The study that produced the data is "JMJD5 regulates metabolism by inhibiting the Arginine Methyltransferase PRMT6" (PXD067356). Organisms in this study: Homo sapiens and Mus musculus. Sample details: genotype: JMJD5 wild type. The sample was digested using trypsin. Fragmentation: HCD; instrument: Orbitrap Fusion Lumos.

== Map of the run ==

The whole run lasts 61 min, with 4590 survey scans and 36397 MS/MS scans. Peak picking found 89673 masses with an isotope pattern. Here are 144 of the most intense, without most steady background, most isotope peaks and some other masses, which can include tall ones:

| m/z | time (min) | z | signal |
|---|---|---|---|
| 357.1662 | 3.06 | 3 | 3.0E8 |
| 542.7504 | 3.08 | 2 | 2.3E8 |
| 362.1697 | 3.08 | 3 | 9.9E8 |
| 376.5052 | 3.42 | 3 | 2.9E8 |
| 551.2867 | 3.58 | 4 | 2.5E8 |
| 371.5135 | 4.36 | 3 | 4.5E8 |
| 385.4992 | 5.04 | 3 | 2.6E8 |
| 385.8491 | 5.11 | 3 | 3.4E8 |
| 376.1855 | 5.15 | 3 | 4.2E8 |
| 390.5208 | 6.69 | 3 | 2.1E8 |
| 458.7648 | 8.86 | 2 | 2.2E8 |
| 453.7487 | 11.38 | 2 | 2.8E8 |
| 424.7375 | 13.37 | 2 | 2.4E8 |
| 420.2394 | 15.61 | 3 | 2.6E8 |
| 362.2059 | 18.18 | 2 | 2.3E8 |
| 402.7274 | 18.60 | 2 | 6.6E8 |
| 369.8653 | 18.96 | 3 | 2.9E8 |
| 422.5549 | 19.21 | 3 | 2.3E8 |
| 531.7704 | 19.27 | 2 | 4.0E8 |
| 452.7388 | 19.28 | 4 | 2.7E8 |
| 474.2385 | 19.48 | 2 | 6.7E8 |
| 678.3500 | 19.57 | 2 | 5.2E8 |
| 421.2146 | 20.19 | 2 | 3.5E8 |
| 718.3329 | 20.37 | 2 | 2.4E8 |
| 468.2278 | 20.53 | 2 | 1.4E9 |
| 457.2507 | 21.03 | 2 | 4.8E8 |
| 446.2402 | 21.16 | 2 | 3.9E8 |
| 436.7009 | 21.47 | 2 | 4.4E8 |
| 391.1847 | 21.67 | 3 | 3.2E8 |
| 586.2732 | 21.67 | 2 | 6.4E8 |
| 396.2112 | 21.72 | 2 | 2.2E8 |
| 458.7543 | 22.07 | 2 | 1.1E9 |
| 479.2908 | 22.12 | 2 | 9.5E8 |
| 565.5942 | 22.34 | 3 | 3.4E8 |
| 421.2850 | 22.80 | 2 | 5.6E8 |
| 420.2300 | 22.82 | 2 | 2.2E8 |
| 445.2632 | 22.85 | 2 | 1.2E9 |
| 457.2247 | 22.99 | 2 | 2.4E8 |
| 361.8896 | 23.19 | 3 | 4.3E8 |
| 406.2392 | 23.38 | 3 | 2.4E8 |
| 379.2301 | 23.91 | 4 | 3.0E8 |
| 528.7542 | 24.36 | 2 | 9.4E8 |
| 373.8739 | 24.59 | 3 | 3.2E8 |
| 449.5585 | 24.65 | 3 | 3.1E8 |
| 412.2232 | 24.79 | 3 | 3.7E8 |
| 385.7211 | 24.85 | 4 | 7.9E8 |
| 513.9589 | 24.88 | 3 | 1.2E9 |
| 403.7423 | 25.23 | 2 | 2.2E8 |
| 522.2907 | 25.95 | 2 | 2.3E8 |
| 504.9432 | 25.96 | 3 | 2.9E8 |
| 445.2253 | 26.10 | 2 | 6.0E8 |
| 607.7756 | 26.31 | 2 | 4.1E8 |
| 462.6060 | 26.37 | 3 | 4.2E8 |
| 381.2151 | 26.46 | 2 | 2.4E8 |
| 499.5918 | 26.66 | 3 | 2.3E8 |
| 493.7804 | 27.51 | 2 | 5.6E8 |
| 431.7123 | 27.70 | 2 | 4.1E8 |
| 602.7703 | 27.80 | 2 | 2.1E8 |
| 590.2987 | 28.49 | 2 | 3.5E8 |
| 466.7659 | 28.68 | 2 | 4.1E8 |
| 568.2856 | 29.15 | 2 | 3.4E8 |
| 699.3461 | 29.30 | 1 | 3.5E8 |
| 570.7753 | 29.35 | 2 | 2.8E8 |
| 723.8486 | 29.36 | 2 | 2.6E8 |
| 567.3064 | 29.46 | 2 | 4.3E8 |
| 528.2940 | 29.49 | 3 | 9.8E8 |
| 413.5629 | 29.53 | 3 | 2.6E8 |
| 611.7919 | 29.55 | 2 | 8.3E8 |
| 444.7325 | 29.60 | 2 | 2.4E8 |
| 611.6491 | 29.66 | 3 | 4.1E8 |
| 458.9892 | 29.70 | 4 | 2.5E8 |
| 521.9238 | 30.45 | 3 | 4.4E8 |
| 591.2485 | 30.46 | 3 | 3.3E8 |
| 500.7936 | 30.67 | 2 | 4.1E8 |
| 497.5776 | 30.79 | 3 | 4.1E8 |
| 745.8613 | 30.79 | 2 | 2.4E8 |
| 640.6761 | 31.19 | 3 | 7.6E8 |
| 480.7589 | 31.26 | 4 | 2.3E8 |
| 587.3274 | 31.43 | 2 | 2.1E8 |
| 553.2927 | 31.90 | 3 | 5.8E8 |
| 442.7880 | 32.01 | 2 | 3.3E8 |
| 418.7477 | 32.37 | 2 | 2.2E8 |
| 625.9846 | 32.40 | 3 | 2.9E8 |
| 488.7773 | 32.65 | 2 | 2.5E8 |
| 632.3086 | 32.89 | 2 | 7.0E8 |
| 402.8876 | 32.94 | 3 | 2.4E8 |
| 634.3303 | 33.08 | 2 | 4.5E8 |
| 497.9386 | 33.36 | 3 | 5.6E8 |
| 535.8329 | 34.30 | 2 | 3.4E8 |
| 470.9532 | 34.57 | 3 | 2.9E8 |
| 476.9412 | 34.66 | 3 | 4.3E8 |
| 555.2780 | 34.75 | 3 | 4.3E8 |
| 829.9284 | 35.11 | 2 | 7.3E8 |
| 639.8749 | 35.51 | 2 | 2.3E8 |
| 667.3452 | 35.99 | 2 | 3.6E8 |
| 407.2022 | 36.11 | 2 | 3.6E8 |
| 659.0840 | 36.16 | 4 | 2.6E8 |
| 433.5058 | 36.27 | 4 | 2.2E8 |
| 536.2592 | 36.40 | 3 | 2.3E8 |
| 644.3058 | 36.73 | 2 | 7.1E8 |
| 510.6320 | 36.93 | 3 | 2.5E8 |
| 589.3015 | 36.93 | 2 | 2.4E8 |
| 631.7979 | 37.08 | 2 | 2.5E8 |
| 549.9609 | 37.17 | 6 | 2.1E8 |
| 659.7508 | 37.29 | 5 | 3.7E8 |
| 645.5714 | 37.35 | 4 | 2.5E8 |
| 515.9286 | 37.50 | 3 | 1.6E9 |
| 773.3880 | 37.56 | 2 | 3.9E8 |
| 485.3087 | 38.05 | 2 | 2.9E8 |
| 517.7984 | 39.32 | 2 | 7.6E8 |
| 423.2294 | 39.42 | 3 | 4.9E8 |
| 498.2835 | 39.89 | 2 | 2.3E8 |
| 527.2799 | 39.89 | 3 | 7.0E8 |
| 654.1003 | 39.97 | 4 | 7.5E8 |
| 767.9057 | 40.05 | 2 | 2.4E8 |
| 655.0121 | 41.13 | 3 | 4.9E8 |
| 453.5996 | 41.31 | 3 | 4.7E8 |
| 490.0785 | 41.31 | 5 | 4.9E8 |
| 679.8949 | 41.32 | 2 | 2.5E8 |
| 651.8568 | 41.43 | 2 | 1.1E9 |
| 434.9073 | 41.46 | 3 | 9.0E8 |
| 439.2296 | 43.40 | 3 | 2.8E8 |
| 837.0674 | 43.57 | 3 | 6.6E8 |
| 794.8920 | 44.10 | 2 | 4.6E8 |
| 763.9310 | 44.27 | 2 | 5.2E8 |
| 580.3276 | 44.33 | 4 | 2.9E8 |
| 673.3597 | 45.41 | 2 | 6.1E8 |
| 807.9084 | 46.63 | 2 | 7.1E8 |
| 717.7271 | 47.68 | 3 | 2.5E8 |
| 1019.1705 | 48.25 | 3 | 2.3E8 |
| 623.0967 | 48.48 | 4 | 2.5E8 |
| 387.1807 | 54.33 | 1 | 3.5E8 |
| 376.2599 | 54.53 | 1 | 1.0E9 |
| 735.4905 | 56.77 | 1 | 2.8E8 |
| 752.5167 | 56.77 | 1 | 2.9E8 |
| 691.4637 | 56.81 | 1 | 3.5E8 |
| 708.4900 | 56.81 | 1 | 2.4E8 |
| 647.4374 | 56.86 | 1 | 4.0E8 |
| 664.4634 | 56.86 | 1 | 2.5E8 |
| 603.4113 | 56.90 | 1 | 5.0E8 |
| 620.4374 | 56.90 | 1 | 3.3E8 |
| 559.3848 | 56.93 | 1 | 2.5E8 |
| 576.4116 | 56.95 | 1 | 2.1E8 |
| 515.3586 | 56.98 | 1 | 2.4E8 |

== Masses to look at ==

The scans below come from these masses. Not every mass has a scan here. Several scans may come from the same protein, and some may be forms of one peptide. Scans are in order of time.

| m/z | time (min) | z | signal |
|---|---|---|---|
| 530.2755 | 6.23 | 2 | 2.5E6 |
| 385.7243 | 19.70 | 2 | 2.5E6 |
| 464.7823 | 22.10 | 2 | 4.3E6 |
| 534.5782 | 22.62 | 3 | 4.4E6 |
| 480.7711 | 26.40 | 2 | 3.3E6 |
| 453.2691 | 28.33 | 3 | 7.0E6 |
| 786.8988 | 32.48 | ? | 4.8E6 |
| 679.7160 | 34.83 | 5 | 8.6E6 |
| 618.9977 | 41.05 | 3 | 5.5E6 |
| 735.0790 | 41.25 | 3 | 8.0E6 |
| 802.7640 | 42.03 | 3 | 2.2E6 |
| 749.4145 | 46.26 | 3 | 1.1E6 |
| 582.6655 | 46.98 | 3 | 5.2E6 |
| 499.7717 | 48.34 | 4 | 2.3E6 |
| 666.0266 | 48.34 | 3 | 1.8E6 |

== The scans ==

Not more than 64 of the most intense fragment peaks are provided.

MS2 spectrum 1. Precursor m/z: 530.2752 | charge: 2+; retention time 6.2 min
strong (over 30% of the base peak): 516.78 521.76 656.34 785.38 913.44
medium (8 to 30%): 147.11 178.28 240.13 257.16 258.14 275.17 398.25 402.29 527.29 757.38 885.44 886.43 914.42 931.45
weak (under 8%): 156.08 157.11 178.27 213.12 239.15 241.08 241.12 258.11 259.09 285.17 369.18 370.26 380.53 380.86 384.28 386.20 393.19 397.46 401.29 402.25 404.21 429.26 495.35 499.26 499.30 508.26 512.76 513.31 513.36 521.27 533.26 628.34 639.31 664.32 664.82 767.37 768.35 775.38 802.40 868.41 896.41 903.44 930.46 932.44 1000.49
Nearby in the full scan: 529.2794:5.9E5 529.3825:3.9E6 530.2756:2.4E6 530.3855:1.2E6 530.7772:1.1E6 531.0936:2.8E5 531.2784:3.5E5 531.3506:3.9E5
Sequence: RQLEEEQK (99%)
From: Symplekin (SYMPK, Q92797)
Identified fragments:
147.11	y1+
241.08	internal EE-H2O
257.16	y2-H2O+
258.11	internal EQ
258.14	y2-NH3+
259.09	internal EE
275.17	y2+
285.17	b2+
370.26	a3+
386.20	y3-H2O+
393.19	b6++
398.25	b3+
404.21	y3+
499.30	a4+
521.27	p-H2O++
521.76	p-NH3++
527.29	b4+
533.26	y4+
628.34	a5+
639.31	b5-NH3+
656.34	b5+
757.38	a6+
767.37	b6-H2O+
768.35	b6-NH3+
775.38	y6+
785.38	b6+
885.44	a7+
896.41	b7-NH3+
903.44	y7+
913.44	b7+

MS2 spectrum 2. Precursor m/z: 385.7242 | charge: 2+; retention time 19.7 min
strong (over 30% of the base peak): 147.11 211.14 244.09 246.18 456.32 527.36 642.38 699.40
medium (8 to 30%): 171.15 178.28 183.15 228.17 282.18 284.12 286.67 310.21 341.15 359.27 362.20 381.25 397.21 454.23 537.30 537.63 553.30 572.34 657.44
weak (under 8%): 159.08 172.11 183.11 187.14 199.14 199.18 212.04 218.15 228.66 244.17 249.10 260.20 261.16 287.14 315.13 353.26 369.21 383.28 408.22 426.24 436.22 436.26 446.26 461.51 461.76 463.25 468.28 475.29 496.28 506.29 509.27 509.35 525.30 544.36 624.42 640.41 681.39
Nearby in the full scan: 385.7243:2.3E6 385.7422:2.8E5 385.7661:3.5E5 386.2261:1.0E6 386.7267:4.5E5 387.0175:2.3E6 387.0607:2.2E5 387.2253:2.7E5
Sequence: AGDAPLVK (99%)
From: Protocadherin-9 (PCDH9, Q9HC56)
Identified fragments:
147.11	y1+
183.15	internal PL-CO
211.14	internal PL
228.17	y2-H2O+
228.66	y4++
244.09	b3+
246.18	y2+
282.18	internal APL
284.12	internal DAP
287.14	a4+
310.21	internal PLV
315.13	b4+
341.15	internal GDAP
359.27	y3+
381.25	internal APLV
397.21	internal DAPL
456.32	y4+
527.36	y5+
642.38	y6+
681.39	y7-H2O+
699.40	y7+

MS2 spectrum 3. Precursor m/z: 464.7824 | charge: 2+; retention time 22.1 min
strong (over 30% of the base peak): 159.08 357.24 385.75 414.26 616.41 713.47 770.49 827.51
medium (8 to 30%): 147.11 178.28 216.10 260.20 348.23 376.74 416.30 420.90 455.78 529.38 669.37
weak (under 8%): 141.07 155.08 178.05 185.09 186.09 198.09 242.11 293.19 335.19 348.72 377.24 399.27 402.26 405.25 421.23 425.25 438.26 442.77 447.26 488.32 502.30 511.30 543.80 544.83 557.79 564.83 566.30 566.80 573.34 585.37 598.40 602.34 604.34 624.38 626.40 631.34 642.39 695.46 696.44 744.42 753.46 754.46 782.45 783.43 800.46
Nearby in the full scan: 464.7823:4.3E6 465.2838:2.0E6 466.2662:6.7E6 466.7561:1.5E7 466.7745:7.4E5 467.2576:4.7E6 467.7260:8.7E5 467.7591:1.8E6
Sequence: TGGPSIRIK (99%)
From: Ras GTPase-activating protein nGAP (RASAL2, Q9UJF2)
Identified fragments:
141.07	b2-H2O+
147.11	y1+
155.08	internal GP
159.08	b2+
185.09	internal PS
198.09	b3-H2O+
216.10	b3+
242.11	internal GPS
260.20	y2+
335.19	b7++
348.23	y6-H2O++
348.72	y6-NH3++
357.24	y6++
376.74	y7-H2O++
377.24	y7-NH3++
385.75	y7++
399.27	y3-NH3+
405.25	y8-H2O++
414.26	y8++
416.30	y3+
455.78	p-H2O++
529.38	y4+
598.40	y5-H2O+
616.41	y5+
669.37	b7+
695.46	y6-H2O+
696.44	y6-NH3+
713.47	y6+
753.46	y7-NH3+
754.46	a8+
770.49	y7+
782.45	b8+
827.51	y8+

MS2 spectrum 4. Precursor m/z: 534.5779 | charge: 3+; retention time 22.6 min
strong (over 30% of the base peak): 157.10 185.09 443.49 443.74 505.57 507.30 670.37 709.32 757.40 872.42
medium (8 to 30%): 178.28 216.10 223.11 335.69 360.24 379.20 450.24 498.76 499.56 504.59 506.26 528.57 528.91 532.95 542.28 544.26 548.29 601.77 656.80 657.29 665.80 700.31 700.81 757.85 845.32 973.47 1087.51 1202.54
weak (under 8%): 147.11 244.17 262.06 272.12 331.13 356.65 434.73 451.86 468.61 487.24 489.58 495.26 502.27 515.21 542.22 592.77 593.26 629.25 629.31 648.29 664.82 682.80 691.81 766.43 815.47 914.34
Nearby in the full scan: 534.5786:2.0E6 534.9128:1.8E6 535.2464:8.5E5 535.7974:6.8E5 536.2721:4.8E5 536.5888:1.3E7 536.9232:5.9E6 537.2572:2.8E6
Sequence: SPSQDNTDSYFRGK (99%)
From: Ras GTPase-activating protein nGAP (RASAL2, Q9UJF2)
Identified fragments:
147.11	y1+
157.10	a2+
185.09	b2+
216.10	internal SQ
272.12	b3+
331.13	internal SQD
335.69	y5++
360.24	y3+
379.20	y6++
487.24	y8++
505.57	y13+++
507.30	y4+
515.21	b5+
528.57	p-H2O+++
528.91	p-NH3+++
542.22	internal PSQDN
544.26	y9++
592.77	y10-H2O++
593.26	y10-NH3++
601.77	y10++
629.25	b6+
656.80	y11-H2O++
657.29	y11-NH3++
665.80	y11++
670.37	y5+
700.31	y12-H2O++
700.81	y12-NH3++
709.32	y12++
757.40	y6+
757.85	y13++
845.32	b8+
872.42	y7+
914.34	b9-H2O+
973.47	y8+
1087.51	y9+
1202.54	y10+

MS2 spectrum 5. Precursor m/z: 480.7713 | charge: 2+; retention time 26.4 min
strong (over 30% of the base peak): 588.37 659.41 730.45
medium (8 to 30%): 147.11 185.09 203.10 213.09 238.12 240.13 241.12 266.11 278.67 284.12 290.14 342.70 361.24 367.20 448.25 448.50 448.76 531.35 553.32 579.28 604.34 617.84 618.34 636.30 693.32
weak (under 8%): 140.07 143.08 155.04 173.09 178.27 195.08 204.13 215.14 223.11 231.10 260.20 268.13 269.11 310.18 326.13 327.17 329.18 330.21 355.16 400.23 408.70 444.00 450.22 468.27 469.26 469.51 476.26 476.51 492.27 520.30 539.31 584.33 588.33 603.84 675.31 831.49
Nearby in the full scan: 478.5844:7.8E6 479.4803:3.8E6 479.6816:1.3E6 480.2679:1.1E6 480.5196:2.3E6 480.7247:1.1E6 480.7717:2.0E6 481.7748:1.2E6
Sequence: ETAAGGLTLK (99%)
From: Symplekin (SYMPK, Q92797)
Identified fragments:
143.08	internal AA
147.11	y1+
173.09	internal TA
203.10	a2+
213.09	b2-H2O+
215.14	internal LT
231.10	b2+
260.20	y2+
284.12	b3-H2O+
329.18	internal GGLT
330.21	y7++
355.16	b4-H2O+
361.24	y3+
531.35	y5+
588.37	y6+
659.41	y7+
730.45	y8+
831.49	y9+

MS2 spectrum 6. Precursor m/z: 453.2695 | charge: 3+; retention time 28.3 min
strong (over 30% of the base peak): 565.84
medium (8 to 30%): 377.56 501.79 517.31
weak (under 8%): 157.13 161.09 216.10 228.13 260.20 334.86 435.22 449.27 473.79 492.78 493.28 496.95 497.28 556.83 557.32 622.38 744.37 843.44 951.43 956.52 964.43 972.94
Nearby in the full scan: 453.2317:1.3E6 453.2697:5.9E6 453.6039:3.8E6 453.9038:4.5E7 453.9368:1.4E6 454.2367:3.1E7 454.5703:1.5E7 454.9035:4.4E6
Sequence: NLKLHLLS[Phospho]VLK (35%); or anything else (65%)
From: Symplekin (SYMPK, Q92797), if the peptide is right
Identified fragments:
228.13	b2+
260.20	y2+
334.86	y8+++
377.56	y9+++
492.78	y8-H2O++
493.28	y8-NH3++
501.79	y8++
556.83	y9-H2O++
557.32	y9-NH3++
565.84	y9++
622.38	y10++

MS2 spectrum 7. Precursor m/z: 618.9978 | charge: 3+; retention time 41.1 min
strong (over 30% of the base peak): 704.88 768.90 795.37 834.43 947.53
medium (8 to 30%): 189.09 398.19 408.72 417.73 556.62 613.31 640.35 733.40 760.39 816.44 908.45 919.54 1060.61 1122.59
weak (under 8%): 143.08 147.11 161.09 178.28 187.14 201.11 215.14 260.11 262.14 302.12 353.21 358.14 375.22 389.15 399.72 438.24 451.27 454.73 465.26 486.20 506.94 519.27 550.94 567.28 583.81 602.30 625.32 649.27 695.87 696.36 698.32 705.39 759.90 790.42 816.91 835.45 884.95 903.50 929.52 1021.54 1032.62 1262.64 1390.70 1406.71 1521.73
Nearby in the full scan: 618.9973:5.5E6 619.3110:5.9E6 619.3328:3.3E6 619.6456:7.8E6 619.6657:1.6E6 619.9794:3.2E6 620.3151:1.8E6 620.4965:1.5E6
Sequence: SRFQTITILPMEQYK (99%)
From: Ras GTPase-activating protein nGAP (RASAL2, Q9UJF2)
Identified fragments:
147.11	y1+
187.14	internal TI-CO
215.14	internal TI
358.14	internal PME
389.15	internal MEQ
398.19	y6++
408.72	b7-H2O++
417.73	b7++
438.24	y3+
454.73	y7++
465.26	b8-H2O++
486.20	internal PMEQ
519.27	b4+
567.28	y4+
602.30	b5-H2O+
649.27	internal PMEQY
698.32	y5+
733.40	b6+
795.37	y6+
816.44	b7-H2O+
908.45	y7+
919.54	a8+
929.52	b8-H2O+
947.53	b8+
1021.54	y8+
1032.62	a9+
1060.61	b9+
1122.59	y9+

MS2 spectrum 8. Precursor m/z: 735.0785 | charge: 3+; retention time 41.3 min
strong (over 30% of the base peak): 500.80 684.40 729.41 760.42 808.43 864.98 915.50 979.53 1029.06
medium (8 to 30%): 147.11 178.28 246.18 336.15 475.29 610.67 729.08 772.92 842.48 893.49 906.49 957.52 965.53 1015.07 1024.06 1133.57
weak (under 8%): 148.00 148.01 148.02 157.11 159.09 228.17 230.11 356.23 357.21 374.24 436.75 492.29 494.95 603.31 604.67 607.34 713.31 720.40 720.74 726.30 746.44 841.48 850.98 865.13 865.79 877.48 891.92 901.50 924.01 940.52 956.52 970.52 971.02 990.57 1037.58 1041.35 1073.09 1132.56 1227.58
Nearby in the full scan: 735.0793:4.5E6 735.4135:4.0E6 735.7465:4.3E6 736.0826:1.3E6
Sequence: RIVSLDSANTRLMSALTQVK (99%)
From: Ras GTPase-activating protein nGAP (RASAL2, Q9UJF2)
Identified fragments:
147.11	y1+
228.17	y2-H2O+
230.11	internal TQ
246.18	y2+
356.23	y3-H2O+
357.21	y3-NH3+
374.24	y3+
475.29	y4+
607.34	b11++
684.40	b6+
729.08	p-H2O+++
729.41	b13++
746.44	y7+
760.42	y14++
772.92	b14++
808.43	b15++
842.48	b8+
864.98	b16++
877.48	y8+
906.49	b17-H2O++
915.50	b17++
956.52	b9+
970.52	b18-H2O++
971.02	b18-NH3++
979.53	b18++
990.57	y9+
1015.07	y19-H2O++
1024.06	y19++
1029.06	b19++

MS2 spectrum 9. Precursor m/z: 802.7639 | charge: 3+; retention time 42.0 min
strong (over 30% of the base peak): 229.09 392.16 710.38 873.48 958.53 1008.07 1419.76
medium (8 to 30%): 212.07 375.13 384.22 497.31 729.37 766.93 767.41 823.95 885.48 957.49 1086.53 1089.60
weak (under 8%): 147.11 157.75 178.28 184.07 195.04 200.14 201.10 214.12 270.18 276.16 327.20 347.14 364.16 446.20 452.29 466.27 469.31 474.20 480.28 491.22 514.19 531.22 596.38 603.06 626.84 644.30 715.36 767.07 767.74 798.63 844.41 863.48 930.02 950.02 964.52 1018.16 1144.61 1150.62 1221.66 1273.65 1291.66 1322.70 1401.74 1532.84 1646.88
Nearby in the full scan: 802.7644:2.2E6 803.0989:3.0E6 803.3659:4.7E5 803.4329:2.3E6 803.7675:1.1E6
Sequence: NNYVGLVNIPTASVTGRQFVEK (99%)
From: Ras GTPase-activating protein nGAP (RASAL2, Q9UJF2)
Identified fragments:
147.11	y1+
201.10	a2+
212.07	b2-NH3+
214.12	internal VN
229.09	b2+
270.18	internal VGL
276.16	y2+
327.20	internal LVN
364.16	a3+
375.13	b3-NH3+
384.22	internal GLVN
392.16	b3+
474.20	b4-NH3+
491.22	b4+
531.22	b5-NH3+
644.30	b6-NH3+
710.38	y13++
766.93	y14++
823.95	y15++
863.48	y7+
873.48	y16++
930.02	y17++
950.02	y18-NH3++
958.53	y18++
964.52	y8+
1008.07	y19++
1089.60	y20++
1150.62	y10+
1221.66	y11+
1322.70	y12+
1401.74	y13-H2O+
1419.76	y13+
1532.84	y14+
1646.88	y15+

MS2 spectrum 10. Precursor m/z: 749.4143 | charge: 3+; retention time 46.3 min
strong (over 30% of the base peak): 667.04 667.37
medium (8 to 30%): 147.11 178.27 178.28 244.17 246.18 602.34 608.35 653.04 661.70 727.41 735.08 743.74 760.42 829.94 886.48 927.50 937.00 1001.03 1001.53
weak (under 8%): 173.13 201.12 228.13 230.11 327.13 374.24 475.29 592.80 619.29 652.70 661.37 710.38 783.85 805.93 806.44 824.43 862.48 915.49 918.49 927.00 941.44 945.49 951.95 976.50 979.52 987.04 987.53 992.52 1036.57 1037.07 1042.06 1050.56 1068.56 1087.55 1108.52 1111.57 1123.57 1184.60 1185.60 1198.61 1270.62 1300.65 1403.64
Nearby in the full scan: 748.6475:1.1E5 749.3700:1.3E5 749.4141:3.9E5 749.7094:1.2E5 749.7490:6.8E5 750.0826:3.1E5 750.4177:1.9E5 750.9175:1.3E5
Sequence: [Carbamyl]-RIVSLDSANTRLMSALTQVK (25%); or anything else (75%)
From: Ras GTPase-activating protein nGAP (RASAL2, Q9UJF2), if the peptide is right
Identified fragments:
147.11	y1+
246.18	y2+
374.24	y3+
475.29	y4+
710.38	b6-NH3+
727.41	b6+
743.74	p-NH3+++
760.42	y14++
829.94	b15++
886.48	b16++
937.00	b17++
992.52	b18-NH3++
1001.03	b18++
1001.53	b18++ isotope
1042.06	b19-NH3++
1050.56	b19++

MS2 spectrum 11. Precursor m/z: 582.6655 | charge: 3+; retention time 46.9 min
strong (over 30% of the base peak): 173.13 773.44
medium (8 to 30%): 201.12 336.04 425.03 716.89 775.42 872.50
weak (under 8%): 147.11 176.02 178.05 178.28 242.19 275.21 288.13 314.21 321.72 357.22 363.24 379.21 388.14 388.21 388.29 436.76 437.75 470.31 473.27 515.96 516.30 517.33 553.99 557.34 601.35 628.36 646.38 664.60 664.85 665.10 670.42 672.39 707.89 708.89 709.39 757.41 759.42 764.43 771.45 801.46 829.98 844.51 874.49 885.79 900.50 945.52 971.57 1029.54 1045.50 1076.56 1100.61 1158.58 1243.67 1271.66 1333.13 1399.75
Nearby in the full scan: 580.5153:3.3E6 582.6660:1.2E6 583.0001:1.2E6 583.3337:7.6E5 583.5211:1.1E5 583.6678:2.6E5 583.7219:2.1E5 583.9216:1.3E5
Sequence: SIISRLMAVEEELKK (99%)
From: Ras GTPase-activating protein nGAP (RASAL2, Q9UJF2)
Identified fragments:
147.11	y1+
173.13	a2+
201.12	b2+
242.19	internal LK
275.21	y2+
314.21	b3+
357.22	internal ISR
379.21	y6-H2O++
388.14	internal EEE
388.21	y6++
388.29	y3+
436.76	b8++
437.75	y7++
470.31	internal IISR
473.27	y8++
515.96	y13+++
517.33	y4+
557.34	b5+
646.38	y5+
670.42	b6+
707.89	y12-H2O++
716.89	y12++
757.41	y6-H2O+
764.43	y13-H2O++
773.44	y13++
775.42	y6+
801.46	b7+
829.98	y14++
844.51	a8+
872.50	b8+
874.49	y7+
945.52	y8+
971.57	b9+
1076.56	y9+
1100.61	b10+

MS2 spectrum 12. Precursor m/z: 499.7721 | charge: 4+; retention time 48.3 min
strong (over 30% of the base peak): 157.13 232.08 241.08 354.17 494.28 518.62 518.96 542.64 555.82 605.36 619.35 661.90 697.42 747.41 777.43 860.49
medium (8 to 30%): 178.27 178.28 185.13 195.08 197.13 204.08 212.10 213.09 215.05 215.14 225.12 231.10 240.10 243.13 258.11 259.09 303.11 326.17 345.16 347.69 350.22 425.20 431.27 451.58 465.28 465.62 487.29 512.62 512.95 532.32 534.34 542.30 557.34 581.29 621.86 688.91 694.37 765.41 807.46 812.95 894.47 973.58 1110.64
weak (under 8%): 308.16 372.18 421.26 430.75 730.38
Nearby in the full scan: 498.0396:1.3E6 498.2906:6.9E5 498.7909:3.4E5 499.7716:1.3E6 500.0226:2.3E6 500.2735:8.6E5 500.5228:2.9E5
Sequence: EELAC[Carbamidomethyl]ALVHILQSTGRAK (99%)
From: Ras GTPase-activating protein nGAP (RASAL2, Q9UJF2)
Identified fragments:
157.13	internal LA-CO
185.13	internal LA
204.08	internal AC[Carbamidomethyl]-CO
215.14	internal EL-CO
225.12	internal EL-H2O
231.10	a2+
232.08	internal AC[Carbamidomethyl]
241.08	b2-H2O+
243.13	internal EL
259.09	b2+
303.11	internal AC[Carbamidomethyl]A
345.16	internal LAC[Carbamidomethyl]
350.22	internal LVH
354.17	b3-H2O+
372.18	b3+
421.26	internal ALVH
425.20	b4-H2O+
430.75	y8++
431.27	y4+
465.28	y13+++
465.62	y13+++ isotope
487.29	y9++
518.62	y14+++
518.96	y14+++ isotope
532.32	y5+
542.30	y15+++
542.64	y15+++ isotope
555.82	y10++
605.36	y11++
619.35	y6+
661.90	y12++
688.91	y13-NH3++
697.42	y13++
730.38	y7-NH3+
747.41	y7+
777.43	y14++
812.95	y15++
860.49	y8+
973.58	y9+
1110.64	y10+

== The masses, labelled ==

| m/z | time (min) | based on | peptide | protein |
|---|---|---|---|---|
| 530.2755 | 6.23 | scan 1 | RQLEEEQK | SYMPK |
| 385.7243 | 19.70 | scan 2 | AGDAPLVK | PCDH9 |
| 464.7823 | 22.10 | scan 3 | TGGPSIRIK | RASAL2 |
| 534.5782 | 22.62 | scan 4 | SPSQDNTDSYFRGK | RASAL2 |
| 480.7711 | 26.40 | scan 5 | ETAAGGLTLK | SYMPK |
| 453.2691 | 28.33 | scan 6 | NLKLHLLS[Phospho]VLK (only a guess) | SYMPK, if the peptide is right |
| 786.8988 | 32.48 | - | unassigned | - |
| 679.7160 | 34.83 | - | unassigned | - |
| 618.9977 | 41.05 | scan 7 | SRFQTITILPMEQYK | RASAL2 |
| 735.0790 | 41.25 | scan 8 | RIVSLDSANTRLMSALTQVK | RASAL2 |
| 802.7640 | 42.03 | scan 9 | NNYVGLVNIPTASVTGRQFVEK | RASAL2 |
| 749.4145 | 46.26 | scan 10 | [Carbamyl]-RIVSLDSANTRLMSALTQVK (only a guess) | RASAL2, if the peptide is right |
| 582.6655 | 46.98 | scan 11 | SIISRLMAVEEELKK | RASAL2 |
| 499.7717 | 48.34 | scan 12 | EELAC[Carbamidomethyl]ALVHILQSTGRAK | RASAL2 |
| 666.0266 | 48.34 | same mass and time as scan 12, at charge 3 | EELAC[Carbamidomethyl]ALVHILQSTGRAK | RASAL2 |

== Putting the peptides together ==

- Scans 1 and 5: 2 peptides of Symplekin (SYMPK, Q92797). These scans cover residues 1151-1158 and 1230-1239 of its 1274 residues. Scan 6 may belong here too.
- Scans 3, 4, 7, 8, 9, 11 and 12: 7 peptides of Ras GTPase-activating protein nGAP (RASAL2, Q9UJF2). These scans cover residues 244-265, 279-302, 329-346, 663-676, 1052-1066 and 1088-1107 of its 1139 residues. Scan 10 may belong here too.